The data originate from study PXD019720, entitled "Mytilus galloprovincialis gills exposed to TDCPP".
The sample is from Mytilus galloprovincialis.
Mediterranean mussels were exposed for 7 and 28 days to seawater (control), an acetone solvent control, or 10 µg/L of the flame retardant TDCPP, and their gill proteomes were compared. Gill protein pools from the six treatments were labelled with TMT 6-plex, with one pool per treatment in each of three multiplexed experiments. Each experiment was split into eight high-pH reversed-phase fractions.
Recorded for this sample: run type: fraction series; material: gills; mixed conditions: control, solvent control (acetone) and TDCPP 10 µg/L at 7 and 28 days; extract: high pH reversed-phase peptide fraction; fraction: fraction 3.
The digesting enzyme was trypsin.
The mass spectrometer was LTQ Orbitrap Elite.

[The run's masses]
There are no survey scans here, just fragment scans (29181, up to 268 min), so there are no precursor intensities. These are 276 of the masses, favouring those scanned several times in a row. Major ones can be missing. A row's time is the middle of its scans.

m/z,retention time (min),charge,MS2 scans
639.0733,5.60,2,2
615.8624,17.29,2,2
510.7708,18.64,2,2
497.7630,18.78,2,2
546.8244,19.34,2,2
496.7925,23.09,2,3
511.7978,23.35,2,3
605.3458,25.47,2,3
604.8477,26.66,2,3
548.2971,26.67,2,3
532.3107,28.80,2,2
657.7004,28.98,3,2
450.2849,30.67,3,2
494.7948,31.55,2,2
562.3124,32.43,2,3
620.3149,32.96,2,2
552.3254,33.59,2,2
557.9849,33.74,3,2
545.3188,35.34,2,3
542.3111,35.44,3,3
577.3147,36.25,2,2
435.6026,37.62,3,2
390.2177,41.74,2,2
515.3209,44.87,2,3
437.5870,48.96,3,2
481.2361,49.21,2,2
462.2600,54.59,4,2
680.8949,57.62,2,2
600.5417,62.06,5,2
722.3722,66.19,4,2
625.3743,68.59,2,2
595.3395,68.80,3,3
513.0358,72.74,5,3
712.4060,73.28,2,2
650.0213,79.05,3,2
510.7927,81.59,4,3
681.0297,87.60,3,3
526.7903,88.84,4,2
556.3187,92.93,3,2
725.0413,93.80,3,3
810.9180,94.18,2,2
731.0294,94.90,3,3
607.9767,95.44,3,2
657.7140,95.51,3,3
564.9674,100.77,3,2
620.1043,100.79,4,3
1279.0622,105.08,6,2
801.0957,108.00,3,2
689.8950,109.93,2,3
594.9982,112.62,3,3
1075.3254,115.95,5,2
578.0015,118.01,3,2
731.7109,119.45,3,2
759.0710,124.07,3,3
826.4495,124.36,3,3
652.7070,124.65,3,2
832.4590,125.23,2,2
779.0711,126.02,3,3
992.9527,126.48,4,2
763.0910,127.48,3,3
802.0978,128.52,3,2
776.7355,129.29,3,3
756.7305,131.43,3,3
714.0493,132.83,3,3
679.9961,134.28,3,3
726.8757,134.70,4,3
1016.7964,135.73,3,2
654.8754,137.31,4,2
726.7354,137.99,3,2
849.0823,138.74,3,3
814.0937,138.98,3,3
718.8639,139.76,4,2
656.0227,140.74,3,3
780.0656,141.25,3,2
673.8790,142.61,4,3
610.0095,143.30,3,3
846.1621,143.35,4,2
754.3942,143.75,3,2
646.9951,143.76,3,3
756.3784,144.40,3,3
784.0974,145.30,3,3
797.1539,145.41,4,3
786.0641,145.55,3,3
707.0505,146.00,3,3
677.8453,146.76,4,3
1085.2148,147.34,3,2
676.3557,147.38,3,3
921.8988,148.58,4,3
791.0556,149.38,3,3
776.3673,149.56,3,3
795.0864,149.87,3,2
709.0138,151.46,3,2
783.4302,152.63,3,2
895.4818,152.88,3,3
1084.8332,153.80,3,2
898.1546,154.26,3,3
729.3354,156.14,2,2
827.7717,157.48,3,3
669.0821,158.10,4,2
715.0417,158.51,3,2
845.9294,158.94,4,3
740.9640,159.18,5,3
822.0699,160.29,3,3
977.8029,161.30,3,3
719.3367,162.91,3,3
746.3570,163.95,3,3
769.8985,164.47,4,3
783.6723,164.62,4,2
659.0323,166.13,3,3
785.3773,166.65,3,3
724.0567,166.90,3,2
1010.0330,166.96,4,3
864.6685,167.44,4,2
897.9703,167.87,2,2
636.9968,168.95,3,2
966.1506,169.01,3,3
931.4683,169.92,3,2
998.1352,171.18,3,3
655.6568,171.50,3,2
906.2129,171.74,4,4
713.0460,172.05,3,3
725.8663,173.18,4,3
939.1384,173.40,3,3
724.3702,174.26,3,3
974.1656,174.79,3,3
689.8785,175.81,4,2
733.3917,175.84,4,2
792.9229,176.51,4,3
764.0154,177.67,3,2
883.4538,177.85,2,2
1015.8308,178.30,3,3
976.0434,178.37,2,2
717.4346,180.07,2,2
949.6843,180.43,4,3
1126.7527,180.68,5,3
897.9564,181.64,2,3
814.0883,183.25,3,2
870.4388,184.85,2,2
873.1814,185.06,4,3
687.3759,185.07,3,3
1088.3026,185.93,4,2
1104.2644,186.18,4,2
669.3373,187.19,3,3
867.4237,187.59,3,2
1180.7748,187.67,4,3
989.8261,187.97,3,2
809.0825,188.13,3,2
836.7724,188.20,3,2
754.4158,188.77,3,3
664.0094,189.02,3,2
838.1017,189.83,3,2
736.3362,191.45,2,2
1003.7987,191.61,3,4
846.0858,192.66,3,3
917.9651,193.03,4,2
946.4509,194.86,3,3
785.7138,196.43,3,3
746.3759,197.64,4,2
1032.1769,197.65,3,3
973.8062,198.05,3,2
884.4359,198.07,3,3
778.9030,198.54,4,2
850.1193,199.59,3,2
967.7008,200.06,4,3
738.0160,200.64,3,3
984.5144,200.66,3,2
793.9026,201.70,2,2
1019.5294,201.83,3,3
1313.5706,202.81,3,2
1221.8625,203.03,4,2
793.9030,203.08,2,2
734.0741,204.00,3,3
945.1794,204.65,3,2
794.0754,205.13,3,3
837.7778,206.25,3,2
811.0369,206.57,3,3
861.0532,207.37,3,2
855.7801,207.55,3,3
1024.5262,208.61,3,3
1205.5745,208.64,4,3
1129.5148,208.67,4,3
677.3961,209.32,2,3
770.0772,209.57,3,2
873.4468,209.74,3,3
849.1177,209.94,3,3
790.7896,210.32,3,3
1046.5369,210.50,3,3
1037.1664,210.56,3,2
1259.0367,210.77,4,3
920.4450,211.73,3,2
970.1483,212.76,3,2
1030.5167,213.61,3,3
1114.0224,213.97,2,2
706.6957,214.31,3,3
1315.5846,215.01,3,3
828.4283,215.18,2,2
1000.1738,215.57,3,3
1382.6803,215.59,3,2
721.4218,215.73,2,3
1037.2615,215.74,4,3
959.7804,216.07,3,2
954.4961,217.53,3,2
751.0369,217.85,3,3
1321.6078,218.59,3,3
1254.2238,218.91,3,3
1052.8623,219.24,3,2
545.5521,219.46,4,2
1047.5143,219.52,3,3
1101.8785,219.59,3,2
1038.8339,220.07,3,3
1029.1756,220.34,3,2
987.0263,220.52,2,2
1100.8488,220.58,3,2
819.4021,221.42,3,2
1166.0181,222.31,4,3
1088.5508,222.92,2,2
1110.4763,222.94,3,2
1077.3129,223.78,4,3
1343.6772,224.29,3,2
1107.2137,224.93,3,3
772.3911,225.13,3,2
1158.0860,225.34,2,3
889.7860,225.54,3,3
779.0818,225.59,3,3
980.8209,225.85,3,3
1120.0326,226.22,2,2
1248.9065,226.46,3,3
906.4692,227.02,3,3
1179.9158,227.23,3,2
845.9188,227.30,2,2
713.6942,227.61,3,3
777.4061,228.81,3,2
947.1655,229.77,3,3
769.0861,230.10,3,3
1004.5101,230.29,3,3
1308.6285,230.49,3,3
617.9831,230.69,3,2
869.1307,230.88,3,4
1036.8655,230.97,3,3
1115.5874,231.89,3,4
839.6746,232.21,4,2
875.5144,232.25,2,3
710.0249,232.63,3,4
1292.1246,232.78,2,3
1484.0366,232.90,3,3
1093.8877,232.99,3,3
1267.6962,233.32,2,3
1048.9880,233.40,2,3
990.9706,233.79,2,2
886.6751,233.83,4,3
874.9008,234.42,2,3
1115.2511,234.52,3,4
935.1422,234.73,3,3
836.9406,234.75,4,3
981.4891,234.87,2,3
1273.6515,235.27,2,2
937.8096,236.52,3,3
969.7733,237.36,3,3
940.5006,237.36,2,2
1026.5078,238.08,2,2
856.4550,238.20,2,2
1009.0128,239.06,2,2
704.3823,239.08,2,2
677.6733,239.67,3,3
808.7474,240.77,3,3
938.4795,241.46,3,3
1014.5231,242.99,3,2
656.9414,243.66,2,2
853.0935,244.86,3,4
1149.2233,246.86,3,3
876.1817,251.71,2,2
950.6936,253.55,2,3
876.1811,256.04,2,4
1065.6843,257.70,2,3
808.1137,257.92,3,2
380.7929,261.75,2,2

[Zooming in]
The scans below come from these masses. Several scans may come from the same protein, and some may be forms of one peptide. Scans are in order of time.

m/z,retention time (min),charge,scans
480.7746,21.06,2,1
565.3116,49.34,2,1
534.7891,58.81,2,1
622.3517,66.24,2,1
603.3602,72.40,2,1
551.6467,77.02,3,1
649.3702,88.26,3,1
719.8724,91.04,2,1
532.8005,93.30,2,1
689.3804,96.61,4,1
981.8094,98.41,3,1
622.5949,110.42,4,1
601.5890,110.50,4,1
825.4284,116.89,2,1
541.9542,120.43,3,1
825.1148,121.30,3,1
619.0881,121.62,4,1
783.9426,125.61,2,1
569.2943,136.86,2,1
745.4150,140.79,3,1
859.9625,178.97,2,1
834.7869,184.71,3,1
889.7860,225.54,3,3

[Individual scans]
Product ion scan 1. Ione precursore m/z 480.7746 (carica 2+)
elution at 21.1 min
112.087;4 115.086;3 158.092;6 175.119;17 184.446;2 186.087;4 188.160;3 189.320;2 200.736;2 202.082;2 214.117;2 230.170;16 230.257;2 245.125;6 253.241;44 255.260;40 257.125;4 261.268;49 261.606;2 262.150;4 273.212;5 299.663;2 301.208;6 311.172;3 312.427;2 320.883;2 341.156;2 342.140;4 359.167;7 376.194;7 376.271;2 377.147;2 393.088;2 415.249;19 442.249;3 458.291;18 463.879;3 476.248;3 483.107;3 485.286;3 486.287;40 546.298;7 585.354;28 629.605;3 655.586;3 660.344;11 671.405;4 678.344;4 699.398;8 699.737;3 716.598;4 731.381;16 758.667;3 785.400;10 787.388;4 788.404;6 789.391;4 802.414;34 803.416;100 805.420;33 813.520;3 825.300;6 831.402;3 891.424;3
Shortlist:
1) (tmt)-ANAVNSR - high, 99%
Protein: Myosin heavy chain (MGAL_10B062845, A0A8B6EPW8)
Peaks accounted for: 112.087 (imm. R-NH3); 158.092 (y1-NH3); 175.119 (y1); 230.170 (intact tag); 245.125 (y2-NH3); 262.150 (y2); 273.212 (a1); 301.208 (b1); 359.167 (y3-NH3); 376.194 (y3); 415.249 (b2); 458.291 (a3); 486.287 (b3); 546.298 (y5); 585.354 (b4); 660.344 (y6); 671.405 (a5); 699.398 (b5)

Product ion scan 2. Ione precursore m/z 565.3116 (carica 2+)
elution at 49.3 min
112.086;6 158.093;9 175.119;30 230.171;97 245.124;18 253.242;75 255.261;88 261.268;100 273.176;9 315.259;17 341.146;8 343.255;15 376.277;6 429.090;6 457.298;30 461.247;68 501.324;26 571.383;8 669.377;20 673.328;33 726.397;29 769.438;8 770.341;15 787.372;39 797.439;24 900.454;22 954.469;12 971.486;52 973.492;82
Shortlist:
1) (tmt)-INPDGAASR - high, 99%
Protein: Protein scribble (MGAL_10B085492, A0A8B6F0T3)
Peaks accounted for: 112.086 (imm. R-NH3); 158.093 (y1-NH3); 175.119 (y1); 230.171 (intact tag); 245.124 (y2-NH3); 315.259 (a1); 341.146 (int PDGA); 343.255 (b1); 457.298 (b2); 461.247 (y5); 669.377 (b4); 673.328 (y7); 726.397 (b5); 769.438 (a6); 770.341 (y8-NH3); 787.372 (y8); 797.439 (b6)

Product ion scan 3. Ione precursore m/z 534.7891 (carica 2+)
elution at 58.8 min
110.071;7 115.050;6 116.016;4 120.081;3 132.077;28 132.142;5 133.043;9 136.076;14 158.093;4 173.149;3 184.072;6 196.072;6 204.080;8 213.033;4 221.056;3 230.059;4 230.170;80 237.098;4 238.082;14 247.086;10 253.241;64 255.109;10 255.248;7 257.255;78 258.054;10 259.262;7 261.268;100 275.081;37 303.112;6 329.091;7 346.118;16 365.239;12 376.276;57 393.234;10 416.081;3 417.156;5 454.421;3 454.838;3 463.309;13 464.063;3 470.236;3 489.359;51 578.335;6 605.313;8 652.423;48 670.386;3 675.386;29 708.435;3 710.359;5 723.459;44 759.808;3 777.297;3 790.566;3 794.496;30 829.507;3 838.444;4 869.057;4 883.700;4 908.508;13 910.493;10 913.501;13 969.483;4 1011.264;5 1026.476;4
Shortlist:
1) NC(cam)AAYLK(tmt) - high, 98%
Protein: Myosin heavy chain (MGAL_10B062845, A0A8B6EPW8)
Peaks accounted for: 133.043 (imm. C(cam)); 136.076 (imm. Y); 230.170 (intact tag); 247.086 (a2); 258.054 (b2-NH3); 275.081 (b2); 303.112 (int C(cam)AA); 329.091 (b3-NH3); 346.118 (b3); 376.276 (y1); 417.156 (b4); 489.359 (y2); 652.423 (y3); 723.459 (y4); 794.496 (y5)

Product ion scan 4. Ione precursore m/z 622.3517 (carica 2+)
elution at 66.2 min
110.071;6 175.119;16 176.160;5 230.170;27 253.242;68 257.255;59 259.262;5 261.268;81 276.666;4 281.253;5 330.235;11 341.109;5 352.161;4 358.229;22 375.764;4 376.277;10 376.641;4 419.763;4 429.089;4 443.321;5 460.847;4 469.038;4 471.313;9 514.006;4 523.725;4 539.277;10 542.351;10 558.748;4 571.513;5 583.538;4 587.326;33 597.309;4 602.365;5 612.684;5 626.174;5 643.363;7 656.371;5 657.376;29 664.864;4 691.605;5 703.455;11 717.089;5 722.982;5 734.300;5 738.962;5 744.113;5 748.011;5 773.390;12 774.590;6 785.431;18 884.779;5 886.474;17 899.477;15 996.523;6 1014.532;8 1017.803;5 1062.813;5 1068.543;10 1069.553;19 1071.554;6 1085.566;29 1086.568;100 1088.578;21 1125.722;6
Shortlist:
1) (tmt)-QLADQNLGR - high, 99%
Protein: Rho GTPase-activating protein 17/44 (MGAL_10B048851, A0A8B6CSD0)
Peaks accounted for: 175.119 (y1); 230.170 (intact tag); 330.235 (a1); 358.229 (b1); 443.321 (a2); 471.313 (b2); 542.351 (b3); 587.326 (y5); 657.376 (b4); 773.390 (y7); 785.431 (b5); 886.474 (y8); 899.477 (b6)

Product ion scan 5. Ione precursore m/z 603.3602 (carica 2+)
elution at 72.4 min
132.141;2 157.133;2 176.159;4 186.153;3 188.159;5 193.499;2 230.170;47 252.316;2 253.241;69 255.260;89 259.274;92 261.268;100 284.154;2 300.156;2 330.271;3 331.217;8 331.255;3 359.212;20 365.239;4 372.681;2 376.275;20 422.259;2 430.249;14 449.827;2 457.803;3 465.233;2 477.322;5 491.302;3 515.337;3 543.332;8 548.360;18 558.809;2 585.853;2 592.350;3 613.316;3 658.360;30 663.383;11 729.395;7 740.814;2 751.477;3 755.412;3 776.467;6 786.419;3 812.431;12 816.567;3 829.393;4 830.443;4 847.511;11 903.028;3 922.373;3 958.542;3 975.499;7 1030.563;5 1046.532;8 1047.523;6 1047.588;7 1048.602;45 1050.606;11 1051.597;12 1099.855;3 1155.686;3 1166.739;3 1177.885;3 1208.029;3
Shortlist:
1) (tmt)-EALDATK(tmt) - high, 99%
Protein: ATP synthase subunit b (MGAL_10B016461, A0A8B6GFA2)
Peaks accounted for: 230.170 (intact tag); 300.156 (int ALD); 331.217 (a1); 359.212 (b1); 376.275 (y1); 430.249 (b2); 477.322 (y2); 515.337 (a3); 543.332 (b3); 548.360 (y3); 658.360 (b4); 663.383 (y4); 729.395 (b5); 776.467 (y5); 812.431 (b6-H2O); 830.443 (b6); 847.511 (y6)

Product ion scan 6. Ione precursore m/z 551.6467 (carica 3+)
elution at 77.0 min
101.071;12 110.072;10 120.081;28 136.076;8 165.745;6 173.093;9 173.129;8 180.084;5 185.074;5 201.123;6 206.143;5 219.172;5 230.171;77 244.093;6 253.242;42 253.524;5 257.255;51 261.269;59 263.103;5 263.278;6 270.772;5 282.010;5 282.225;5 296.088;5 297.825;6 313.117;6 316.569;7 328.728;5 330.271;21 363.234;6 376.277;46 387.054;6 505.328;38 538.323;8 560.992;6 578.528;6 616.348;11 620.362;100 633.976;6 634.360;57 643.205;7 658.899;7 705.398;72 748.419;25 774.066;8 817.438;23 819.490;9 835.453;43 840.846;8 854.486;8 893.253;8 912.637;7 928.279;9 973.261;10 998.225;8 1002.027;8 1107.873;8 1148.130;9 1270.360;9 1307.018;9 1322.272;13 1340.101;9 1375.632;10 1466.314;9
Shortlist:
1) K(tmt)FDQSLAEEK(tmt) - fairly high, 95%
Protein: Myosin heavy chain (MGAL_10B062845, A0A8B6EPW8)
Peaks accounted for: 101.071 (imm. Q); 120.081 (imm. F); 173.129 (int SL-CO); 201.123 (int SL); 230.171 (intact tag); 244.093 (int DQ); 263.103 (int FD); 330.271 (a1); 376.277 (y1); 616.348 (y3-H2O); 620.362 (b3); 634.360 (y3); 705.398 (y4); 748.419 (b4); 817.438 (b5-H2O); 835.453 (b5)

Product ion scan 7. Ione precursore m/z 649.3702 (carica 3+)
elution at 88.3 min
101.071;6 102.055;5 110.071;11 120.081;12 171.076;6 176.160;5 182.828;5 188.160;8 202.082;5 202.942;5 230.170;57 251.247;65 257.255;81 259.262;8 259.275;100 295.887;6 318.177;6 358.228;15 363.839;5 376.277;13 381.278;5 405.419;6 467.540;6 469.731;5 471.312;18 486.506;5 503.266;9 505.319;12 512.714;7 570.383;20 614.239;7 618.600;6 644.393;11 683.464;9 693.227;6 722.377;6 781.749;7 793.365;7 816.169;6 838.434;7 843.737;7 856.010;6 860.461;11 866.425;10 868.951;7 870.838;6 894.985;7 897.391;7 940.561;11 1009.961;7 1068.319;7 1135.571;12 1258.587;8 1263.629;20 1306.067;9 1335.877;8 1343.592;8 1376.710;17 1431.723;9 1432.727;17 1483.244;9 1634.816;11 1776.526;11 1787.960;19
Shortlist:
1) (tmt)-QLVLQEETDREK(tmt) - high, 99%
Protein: Band 7 domain-containing protein (MGAL_10B075860, A0A8B6FG62)
Peaks accounted for: 101.071 (imm. Q); 102.055 (imm. E); 230.170 (intact tag); 358.228 (b1); 376.277 (y1); 471.312 (b2); 505.319 (y2); 570.383 (b3); 644.393 (y3-NH3); 683.464 (b4); 860.461 (y5-NH3); 940.561 (b6); 1135.571 (y7); 1263.629 (y8); 1376.710 (y9)

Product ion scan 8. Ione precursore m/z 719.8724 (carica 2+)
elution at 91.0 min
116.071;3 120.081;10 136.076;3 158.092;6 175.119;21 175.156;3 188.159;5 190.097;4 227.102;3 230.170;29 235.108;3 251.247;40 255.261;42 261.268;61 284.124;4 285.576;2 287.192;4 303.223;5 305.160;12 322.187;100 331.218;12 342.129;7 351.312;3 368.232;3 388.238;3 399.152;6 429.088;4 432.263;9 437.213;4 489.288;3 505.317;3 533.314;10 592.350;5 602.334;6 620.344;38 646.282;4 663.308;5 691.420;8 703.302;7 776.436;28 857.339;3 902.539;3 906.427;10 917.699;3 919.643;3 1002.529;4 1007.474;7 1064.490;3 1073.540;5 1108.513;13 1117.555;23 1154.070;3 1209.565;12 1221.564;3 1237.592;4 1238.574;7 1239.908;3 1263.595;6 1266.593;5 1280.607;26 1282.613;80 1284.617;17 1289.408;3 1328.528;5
Shortlist:
1) (tmt)-TTTSVGPEDFR - high, 99%
Protein: TEPP protein (MGAL_10B057165, A0A8B6EWV8)
Peaks accounted for: 120.081 (imm. F); 158.092 (y1-NH3); 175.119 (y1); 227.102 (int PE); 230.170 (intact tag); 284.124 (int GPE); 303.223 (a1); 305.160 (y2-NH3); 322.187 (y2); 331.218 (b1); 342.129 (int PED); 399.152 (int GPED); 432.263 (b2); 437.213 (y3); 505.317 (a3); 533.314 (b3); 592.350 (a4); 602.334 (b4-H2O); 620.344 (b4); 646.282 (y5-NH3); 663.308 (y5); 703.302 (y6-NH3); 776.436 (b6); 906.427 (y8); 1002.529 (b8); 1007.474 (y9); 1108.513 (y10); 1117.555 (b9)

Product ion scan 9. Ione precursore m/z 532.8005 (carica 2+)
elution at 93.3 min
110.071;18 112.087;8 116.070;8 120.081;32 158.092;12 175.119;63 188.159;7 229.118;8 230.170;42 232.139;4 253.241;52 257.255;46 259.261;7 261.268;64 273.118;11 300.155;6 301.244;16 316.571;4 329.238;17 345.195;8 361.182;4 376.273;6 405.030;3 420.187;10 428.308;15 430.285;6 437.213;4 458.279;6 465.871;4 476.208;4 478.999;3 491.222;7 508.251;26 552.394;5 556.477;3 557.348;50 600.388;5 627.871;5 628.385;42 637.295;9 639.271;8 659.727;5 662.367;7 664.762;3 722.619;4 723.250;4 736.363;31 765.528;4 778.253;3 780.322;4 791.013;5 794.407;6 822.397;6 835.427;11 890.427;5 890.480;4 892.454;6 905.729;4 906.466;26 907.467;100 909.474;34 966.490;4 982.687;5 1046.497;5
Shortlist:
1) (tmt)-VVEAFDR - high, 98%
Protein: Myosin heavy chain (MGAL_10B062845, A0A8B6EPW8)
Peaks accounted for: 112.087 (imm. R-NH3); 120.081 (imm. F); 158.092 (y1-NH3); 175.119 (y1); 230.170 (intact tag); 273.118 (y2-NH3); 300.155 (int VEA); 301.244 (a1); 329.238 (b1); 420.187 (y3-NH3); 428.308 (b2); 437.213 (y3); 491.222 (y4-NH3); 508.251 (y4); 557.348 (b3); 600.388 (a4); 628.385 (b4); 637.295 (y5); 736.363 (y6); 890.480 (b6)

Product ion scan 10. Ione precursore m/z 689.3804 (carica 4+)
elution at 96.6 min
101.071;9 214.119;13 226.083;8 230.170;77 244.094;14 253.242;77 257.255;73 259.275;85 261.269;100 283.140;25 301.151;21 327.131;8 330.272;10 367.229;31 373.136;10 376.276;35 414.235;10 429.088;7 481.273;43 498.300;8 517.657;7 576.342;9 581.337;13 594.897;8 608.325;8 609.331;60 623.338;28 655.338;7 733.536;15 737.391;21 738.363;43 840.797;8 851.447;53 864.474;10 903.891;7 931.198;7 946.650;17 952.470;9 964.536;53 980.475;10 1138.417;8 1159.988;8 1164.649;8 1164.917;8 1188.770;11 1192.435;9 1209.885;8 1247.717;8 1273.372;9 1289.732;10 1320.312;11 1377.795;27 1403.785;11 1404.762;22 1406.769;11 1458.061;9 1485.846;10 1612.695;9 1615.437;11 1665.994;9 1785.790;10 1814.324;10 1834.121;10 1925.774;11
Shortlist:
1) (tmt)-HNQQNETLNEELENVK(tmt)K(tmt) - high, 99%
Protein: Myosin heavy chain (MGAL_10B062845, A0A8B6EPW8)
Peaks accounted for: 101.071 (imm. Q); 230.170 (intact tag); 367.229 (b1); 373.136 (int NEE); 376.276 (y1); 481.273 (b2); 581.337 (a3); 609.331 (b3); 733.536 (y2); 737.391 (b4); 946.650 (y4); 980.475 (b6); 1188.770 (y6)

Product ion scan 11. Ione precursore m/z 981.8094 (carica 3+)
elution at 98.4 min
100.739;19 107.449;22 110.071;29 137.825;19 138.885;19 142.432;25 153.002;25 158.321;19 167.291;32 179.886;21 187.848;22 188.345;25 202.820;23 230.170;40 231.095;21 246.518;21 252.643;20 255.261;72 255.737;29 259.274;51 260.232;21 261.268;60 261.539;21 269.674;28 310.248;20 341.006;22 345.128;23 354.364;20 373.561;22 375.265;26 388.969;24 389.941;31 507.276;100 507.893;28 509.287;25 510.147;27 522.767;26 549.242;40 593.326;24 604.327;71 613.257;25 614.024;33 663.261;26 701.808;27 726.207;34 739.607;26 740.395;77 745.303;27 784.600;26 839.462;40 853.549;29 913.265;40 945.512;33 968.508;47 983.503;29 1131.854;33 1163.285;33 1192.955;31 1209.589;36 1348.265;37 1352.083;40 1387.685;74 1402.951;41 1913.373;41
Shortlist:
1) (tmt)-YGGPPPGQDESNQPGAGHEVFC(cam)GK(tmt) - fairly high, 90%
Protein: Heterogeneous nuclear ribonucleoprotein R (MGAL_10B033442, A0A8B6EPK5)
Peaks accounted for: 110.071 (imm. H); 230.170 (intact tag); 507.276 (b3); 549.242 (int PGAGHE); 593.326 (y3); 604.327 (b4); 740.395 (y4); 839.462 (y5); 968.508 (y6); 983.503 (b8); 1387.685 (y11)

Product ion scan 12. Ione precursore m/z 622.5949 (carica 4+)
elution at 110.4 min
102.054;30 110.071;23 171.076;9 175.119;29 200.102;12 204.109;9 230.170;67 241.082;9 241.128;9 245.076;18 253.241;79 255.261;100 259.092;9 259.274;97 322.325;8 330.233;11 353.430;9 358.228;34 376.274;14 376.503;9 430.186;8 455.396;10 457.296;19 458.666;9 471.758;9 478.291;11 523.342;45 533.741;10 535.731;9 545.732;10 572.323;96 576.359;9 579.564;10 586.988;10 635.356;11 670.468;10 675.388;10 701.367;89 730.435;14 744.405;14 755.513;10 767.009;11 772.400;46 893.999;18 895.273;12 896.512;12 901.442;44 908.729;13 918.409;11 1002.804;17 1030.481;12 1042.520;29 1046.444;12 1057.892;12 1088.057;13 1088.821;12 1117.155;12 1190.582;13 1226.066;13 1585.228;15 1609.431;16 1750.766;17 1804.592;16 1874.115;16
Shortlist:
1) (tmt)-QVDEAEEEITRLNAQK(tmt)R - high, 99%
Protein: Myosin heavy chain (MGAL_10B062845, A0A8B6EPW8)
Peaks accounted for: 102.054 (imm. E); 175.119 (y1); 230.170 (intact tag); 330.233 (a1); 358.228 (b1); 457.296 (b2); 572.323 (b3); 701.367 (b4); 744.405 (a5); 772.400 (b5); 893.999 (y13++); 901.442 (b6); 1030.481 (b7)

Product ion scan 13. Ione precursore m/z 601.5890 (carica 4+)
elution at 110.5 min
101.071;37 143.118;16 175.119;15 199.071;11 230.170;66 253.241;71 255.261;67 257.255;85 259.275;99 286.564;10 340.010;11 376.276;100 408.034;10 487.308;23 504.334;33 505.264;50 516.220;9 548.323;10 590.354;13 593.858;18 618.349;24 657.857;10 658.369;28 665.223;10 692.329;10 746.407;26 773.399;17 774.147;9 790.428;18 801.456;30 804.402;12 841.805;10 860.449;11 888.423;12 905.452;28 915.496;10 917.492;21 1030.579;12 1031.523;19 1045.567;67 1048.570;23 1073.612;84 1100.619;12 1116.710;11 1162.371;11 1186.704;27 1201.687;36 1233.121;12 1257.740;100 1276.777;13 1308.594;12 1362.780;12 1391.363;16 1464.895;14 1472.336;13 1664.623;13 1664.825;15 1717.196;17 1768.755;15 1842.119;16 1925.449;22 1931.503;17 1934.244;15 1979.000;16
Shortlist:
1) (tmt)-K(tmt)LEEDLAIQDDGNQK(tmt) - high, 99%
Protein: Myosin heavy chain (MGAL_10B062845, A0A8B6EPW8)
Peaks accounted for: 101.071 (imm. Q); 230.170 (intact tag); 376.276 (y1); 487.308 (y2-NH3); 504.334 (y2); 593.858 (b6++); 658.369 (y4-NH3); 773.399 (y5-NH3); 790.428 (y5); 888.423 (y6-NH3); 905.452 (y6); 1073.612 (b5); 1186.704 (b6); 1257.740 (b7)

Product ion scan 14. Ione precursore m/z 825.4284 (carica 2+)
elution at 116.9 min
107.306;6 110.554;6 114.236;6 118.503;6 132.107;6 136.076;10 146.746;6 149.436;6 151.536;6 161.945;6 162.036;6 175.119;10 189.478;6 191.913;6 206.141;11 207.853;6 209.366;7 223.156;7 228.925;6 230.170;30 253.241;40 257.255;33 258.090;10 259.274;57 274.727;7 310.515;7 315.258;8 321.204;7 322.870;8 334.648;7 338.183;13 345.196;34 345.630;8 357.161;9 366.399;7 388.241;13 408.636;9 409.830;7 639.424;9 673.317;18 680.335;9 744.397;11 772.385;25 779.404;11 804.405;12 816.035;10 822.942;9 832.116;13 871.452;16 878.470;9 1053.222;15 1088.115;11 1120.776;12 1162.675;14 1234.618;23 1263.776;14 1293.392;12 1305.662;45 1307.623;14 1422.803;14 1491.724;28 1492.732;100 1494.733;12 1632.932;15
Shortlist:
1) (tmt)-DAPC(cam)VVVNVEYR - high, 99%
Protein: Alpha/beta hydrolase fold-3 domain-containing protein (MGAL_10B028443, A0A8B6FEK5)
Peaks accounted for: 136.076 (imm. Y); 175.119 (y1); 230.170 (intact tag); 338.183 (y2); 345.196 (b1); 357.161 (int PC(cam)V); 388.241 (a2); 673.317 (b4); 680.335 (y5); 772.385 (b5); 779.404 (y6); 871.452 (b6); 878.470 (y7); 1234.618 (y10); 1305.662 (y11)

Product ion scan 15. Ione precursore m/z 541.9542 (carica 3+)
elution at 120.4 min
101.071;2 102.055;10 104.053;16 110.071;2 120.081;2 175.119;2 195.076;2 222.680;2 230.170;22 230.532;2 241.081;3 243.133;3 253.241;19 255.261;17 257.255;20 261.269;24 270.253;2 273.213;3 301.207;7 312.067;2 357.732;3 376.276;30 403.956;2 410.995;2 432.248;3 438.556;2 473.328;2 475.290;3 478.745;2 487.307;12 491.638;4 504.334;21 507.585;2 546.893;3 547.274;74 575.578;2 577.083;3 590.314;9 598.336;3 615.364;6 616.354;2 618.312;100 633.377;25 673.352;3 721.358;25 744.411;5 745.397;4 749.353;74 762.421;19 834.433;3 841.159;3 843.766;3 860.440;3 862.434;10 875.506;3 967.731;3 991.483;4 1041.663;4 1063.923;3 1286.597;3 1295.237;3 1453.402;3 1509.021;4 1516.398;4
Shortlist:
1) (tmt)-AMDAMLEEQK(tmt) - high, 99%
Protein: Myosin heavy chain (MGAL_10B062845, A0A8B6EPW8)
Peaks accounted for: 101.071 (imm. Q); 102.055 (imm. E); 104.053 (imm. M); 230.170 (intact tag); 243.133 (int LE); 273.213 (a1); 301.207 (b1); 376.276 (y1); 432.248 (b2); 487.307 (y2-NH3); 504.334 (y2); 547.274 (b3); 590.314 (a4); 615.364 (y3-H2O); 616.354 (y3-NH3); 618.312 (b4); 633.377 (y3); 721.358 (a5); 744.411 (y4-H2O); 745.397 (y4-NH3); 749.353 (b5); 762.421 (y4); 862.434 (b6); 875.506 (y5); 991.483 (b7)

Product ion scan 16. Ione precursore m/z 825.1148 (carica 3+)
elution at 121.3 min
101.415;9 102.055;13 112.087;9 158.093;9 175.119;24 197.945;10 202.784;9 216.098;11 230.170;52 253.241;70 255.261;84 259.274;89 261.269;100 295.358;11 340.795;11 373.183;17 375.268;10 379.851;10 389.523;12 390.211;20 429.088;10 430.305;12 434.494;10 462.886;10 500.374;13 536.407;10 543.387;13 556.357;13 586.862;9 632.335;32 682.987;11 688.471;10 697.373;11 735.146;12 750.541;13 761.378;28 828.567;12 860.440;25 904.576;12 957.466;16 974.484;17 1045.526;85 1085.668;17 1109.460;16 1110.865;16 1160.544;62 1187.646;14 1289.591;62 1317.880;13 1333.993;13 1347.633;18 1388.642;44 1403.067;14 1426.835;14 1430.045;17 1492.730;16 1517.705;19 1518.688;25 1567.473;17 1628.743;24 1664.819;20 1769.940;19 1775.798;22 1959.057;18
Shortlist:
1) (tmt)-K(tmt)LQQEVEDANVELESQR - high, 99%
Protein: Myosin heavy chain (MGAL_10B062845, A0A8B6EPW8)
Peaks accounted for: 102.055 (imm. E); 112.087 (imm. R-NH3); 158.093 (y1-NH3); 175.119 (y1); 230.170 (intact tag); 373.183 (y3-NH3); 390.211 (y3); 632.335 (y5); 761.378 (y6); 828.567 (b3); 860.440 (y7); 957.466 (y8-NH3); 974.484 (y8); 1045.526 (y9); 1085.668 (b5); 1160.544 (y10); 1289.591 (y11); 1388.642 (y12); 1517.705 (y13); 1628.743 (y14-NH3)

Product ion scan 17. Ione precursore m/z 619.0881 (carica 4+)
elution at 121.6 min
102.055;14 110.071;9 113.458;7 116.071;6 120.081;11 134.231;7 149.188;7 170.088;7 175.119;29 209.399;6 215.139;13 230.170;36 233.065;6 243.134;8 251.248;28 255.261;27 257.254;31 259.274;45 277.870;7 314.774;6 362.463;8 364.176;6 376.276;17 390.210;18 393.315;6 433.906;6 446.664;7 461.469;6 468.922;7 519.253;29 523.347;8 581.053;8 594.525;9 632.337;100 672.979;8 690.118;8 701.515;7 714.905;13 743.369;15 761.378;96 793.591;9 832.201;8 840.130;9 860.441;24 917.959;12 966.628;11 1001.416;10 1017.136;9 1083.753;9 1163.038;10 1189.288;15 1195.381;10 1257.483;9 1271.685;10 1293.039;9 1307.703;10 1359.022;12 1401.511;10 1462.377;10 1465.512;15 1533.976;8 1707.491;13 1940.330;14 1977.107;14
Same neutral mass as scan 16, in a different charge state and at about the same time. Recurring here: scan 16's y1, y3, y5, y6 and y7.
Shortlist:
1) (tmt)-K(tmt)LQQEVEDANVELESQR - fairly high, 90%
Protein: Myosin heavy chain (MGAL_10B062845, A0A8B6EPW8)
Peaks accounted for: 102.055 (imm. E); 175.119 (y1); 230.170 (intact tag); 390.210 (y3); 519.253 (y4); 632.337 (y5); 714.905 (b8++); 743.369 (y6-H2O); 761.378 (y6); 860.441 (y7)

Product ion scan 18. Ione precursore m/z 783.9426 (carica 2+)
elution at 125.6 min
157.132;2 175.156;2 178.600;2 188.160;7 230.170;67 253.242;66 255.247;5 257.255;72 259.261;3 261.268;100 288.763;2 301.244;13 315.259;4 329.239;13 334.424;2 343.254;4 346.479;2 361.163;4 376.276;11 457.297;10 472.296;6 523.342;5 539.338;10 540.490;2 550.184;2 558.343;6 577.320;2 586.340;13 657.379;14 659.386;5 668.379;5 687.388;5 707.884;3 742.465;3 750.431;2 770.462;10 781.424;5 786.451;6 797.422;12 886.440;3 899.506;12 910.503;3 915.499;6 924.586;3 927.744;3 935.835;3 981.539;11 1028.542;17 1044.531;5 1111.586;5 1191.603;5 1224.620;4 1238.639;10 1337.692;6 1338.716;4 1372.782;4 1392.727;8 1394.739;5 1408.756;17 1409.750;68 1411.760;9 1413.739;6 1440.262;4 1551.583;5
Shortlist:
1) (tmt)-VQEALEEYK(tmt) - high, 99%
Protein: Myosin heavy chain (MGAL_10B062845, A0A8B6EPW8)
Peaks accounted for: 230.170 (intact tag); 301.244 (a1); 329.239 (b1); 376.276 (y1); 457.297 (b2); 539.338 (y2); 558.343 (a3); 586.340 (b3); 657.379 (b4); 668.379 (y3); 742.465 (a5); 770.462 (b5); 797.422 (y4); 899.506 (b6); 910.503 (y5); 981.539 (y6); 1028.542 (b7); 1191.603 (b8); 1238.639 (y8)

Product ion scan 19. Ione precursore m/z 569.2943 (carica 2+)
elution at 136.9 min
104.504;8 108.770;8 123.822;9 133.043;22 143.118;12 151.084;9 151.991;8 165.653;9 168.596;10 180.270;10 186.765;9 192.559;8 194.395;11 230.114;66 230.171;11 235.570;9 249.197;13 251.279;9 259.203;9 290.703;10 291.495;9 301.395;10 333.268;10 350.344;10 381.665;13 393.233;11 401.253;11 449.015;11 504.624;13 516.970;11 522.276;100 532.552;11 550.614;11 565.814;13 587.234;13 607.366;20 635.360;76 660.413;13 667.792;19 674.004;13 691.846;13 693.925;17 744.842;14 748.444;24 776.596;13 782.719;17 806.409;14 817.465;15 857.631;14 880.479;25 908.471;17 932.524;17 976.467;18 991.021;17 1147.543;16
Shortlist:
1) (tmt)-YEILC(cam)PN - fairly high, 90%
Protein: Myosin heavy chain (MGAL_10B062845, A0A8B6EPW8)
Peaks accounted for: 133.043 (imm. C(cam)); 230.114 (y2); 230.171 (intact tag); 393.233 (b1); 522.276 (b2); 607.366 (a3); 635.360 (b3); 748.444 (b4); 880.479 (a5); 908.471 (b5)

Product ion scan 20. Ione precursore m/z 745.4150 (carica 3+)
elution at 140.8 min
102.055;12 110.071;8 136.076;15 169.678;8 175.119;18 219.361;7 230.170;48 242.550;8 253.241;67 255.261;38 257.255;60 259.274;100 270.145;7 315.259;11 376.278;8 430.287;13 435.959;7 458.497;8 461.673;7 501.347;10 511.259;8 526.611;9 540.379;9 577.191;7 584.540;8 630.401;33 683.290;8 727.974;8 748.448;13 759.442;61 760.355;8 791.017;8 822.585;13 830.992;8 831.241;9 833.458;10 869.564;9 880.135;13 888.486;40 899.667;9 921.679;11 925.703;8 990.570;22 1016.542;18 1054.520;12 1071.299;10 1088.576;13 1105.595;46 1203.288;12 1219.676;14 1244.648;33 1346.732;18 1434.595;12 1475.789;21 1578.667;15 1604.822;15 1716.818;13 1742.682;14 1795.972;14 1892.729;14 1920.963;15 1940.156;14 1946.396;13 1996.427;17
Shortlist:
1) (tmt)-ISSLEEQLDIESK(tmt)ER - high, 99%
Protein: Myosin heavy chain (MGAL_10B062845, A0A8B6EPW8)
Peaks accounted for: 102.055 (imm. E); 175.119 (y1); 230.170 (intact tag); 315.259 (a1); 430.287 (b2); 630.401 (b4); 748.448 (y4); 759.442 (b5); 888.486 (b6); 990.570 (y6); 1016.542 (b7); 1088.576 (y7-NH3); 1105.595 (y7); 1244.648 (b9); 1346.732 (y9); 1475.789 (y10); 1604.822 (y11)

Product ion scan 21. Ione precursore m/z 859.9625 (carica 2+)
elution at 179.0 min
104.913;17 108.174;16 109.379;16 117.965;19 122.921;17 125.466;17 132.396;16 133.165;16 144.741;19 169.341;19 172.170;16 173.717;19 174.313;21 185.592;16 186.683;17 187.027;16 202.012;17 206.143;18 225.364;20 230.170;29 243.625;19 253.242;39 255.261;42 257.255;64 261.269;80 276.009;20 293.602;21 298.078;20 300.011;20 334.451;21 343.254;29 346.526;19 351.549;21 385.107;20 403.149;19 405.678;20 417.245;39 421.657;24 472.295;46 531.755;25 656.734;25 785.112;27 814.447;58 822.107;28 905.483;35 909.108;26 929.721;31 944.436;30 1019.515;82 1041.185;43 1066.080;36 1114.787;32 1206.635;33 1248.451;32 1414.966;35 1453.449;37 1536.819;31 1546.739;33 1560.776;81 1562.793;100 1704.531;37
Shortlist:
1) (tmt)-LELDNPLYDELR - medium, 80%
2) other - very low, 20%
Protein: Tripeptidyl-peptidase 2 (MGAL_10B047648, A0A8B6H8W7), if the peptide is right
Peaks accounted for: 230.170 (intact tag); 343.254 (b1); 417.245 (y3); 472.295 (b2); 814.447 (b5); 1019.515 (y8)

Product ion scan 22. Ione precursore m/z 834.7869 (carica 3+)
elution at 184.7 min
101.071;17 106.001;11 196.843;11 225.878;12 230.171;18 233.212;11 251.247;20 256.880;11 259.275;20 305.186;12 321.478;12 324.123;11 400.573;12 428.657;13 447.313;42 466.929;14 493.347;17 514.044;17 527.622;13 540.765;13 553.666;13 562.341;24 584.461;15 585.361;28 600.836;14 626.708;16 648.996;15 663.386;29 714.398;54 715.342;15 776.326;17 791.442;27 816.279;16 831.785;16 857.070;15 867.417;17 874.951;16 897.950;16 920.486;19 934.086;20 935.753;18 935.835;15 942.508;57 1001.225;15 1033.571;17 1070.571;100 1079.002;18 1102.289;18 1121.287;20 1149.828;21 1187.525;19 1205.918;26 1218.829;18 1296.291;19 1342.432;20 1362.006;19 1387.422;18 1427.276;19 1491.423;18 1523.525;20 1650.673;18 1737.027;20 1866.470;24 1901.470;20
Shortlist:
1) (tmt)-LQNELDQVTAQLEQTDAK(tmt) - high, 99%
Protein: Myosin heavy chain (MGAL_10B062845, A0A8B6EPW8)
Peaks accounted for: 101.071 (imm. Q); 230.171 (intact tag); 447.313 (y2); 562.341 (y3); 585.361 (b3); 663.386 (y4); 714.398 (b4); 791.442 (y5); 920.486 (y6); 942.508 (b6); 1033.571 (y7); 1070.571 (b7)

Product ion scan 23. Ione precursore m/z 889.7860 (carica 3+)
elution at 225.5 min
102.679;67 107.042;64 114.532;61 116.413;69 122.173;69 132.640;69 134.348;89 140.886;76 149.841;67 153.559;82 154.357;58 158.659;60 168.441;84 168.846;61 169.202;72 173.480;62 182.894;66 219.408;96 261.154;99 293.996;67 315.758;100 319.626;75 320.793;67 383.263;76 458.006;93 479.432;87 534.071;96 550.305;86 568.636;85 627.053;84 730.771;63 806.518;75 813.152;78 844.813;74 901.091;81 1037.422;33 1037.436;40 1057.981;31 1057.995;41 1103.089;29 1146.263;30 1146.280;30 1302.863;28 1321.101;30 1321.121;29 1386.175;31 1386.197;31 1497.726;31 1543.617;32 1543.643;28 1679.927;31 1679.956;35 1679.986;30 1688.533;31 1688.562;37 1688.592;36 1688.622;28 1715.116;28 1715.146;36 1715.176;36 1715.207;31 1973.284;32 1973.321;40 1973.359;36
Shortlist: none found

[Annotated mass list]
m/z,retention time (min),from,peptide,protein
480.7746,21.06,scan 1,(tmt)-ANAVNSR,Myosin heavy chain (A0A8B6EPW8)
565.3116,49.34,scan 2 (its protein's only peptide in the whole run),(tmt)-INPDGAASR,Protein scribble (A0A8B6F0T3) (rests on one peptide)
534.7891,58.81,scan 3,NC(cam)AAYLK(tmt),Myosin heavy chain (A0A8B6EPW8)
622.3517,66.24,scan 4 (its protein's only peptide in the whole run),(tmt)-QLADQNLGR,Rho GTPase-activating protein 17/44 (A0A8B6CSD0) (rests on one peptide)
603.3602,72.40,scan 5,(tmt)-EALDATK(tmt),ATP synthase subunit b (A0A8B6GFA2)
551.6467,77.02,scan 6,K(tmt)FDQSLAEEK(tmt),Myosin heavy chain (A0A8B6EPW8)
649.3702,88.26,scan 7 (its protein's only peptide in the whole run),(tmt)-QLVLQEETDREK(tmt),Band 7 domain-containing protein (A0A8B6FG62) (rests on one peptide)
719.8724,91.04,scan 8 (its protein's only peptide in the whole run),(tmt)-TTTSVGPEDFR,TEPP protein (A0A8B6EWV8) (rests on one peptide)
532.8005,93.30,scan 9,(tmt)-VVEAFDR,Myosin heavy chain (A0A8B6EPW8)
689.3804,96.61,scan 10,(tmt)-HNQQNETLNEELENVK(tmt)K(tmt),Myosin heavy chain (A0A8B6EPW8)
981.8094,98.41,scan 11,(tmt)-YGGPPPGQDESNQPGAGHEVFC(cam)GK(tmt),Heterogeneous nuclear ribonucleoprotein R (A0A8B6EPK5)
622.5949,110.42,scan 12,(tmt)-QVDEAEEEITRLNAQK(tmt)R,Myosin heavy chain (A0A8B6EPW8)
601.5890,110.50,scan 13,(tmt)-K(tmt)LEEDLAIQDDGNQK(tmt),Myosin heavy chain (A0A8B6EPW8)
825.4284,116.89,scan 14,(tmt)-DAPC(cam)VVVNVEYR,Alpha/beta hydrolase fold-3 domain-containing protein (A0A8B6FEK5)
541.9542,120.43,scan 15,(tmt)-AMDAMLEEQK(tmt),Myosin heavy chain (A0A8B6EPW8)
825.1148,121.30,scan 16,(tmt)-K(tmt)LQQEVEDANVELESQR,Myosin heavy chain (A0A8B6EPW8)
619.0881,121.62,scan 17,(tmt)-K(tmt)LQQEVEDANVELESQR,Myosin heavy chain (A0A8B6EPW8)
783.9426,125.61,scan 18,(tmt)-VQEALEEYK(tmt),Myosin heavy chain (A0A8B6EPW8)
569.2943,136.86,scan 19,(tmt)-YEILC(cam)PN,Myosin heavy chain (A0A8B6EPW8)
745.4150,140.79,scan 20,(tmt)-ISSLEEQLDIESK(tmt)ER,Myosin heavy chain (A0A8B6EPW8)
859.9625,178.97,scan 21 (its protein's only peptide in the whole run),(tmt)-LELDNPLYDELR (uncertain),"Tripeptidyl-peptidase 2 (A0A8B6H8W7), if the peptide is right (rests on one peptide)"
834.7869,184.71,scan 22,(tmt)-LQNELDQVTAQLEQTDAK(tmt),Myosin heavy chain (A0A8B6EPW8)
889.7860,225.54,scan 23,not assigned,-

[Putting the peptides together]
- Scans 1, 3, 6, 9, 10, 12, 13, 15, 16, 17, 18, 19, 20 and 22: 13 peptides of Myosin heavy chain (MGAL_10B062845, A0A8B6EPW8). These scans cover residues 253-259, 347-353, 389-395, 507-521, 726-742, 810-827, 911-919, 949-965, 977-986, 1061-1070, 1138-1144, 1348-1362 and 1410-1426 of its 1489 residues.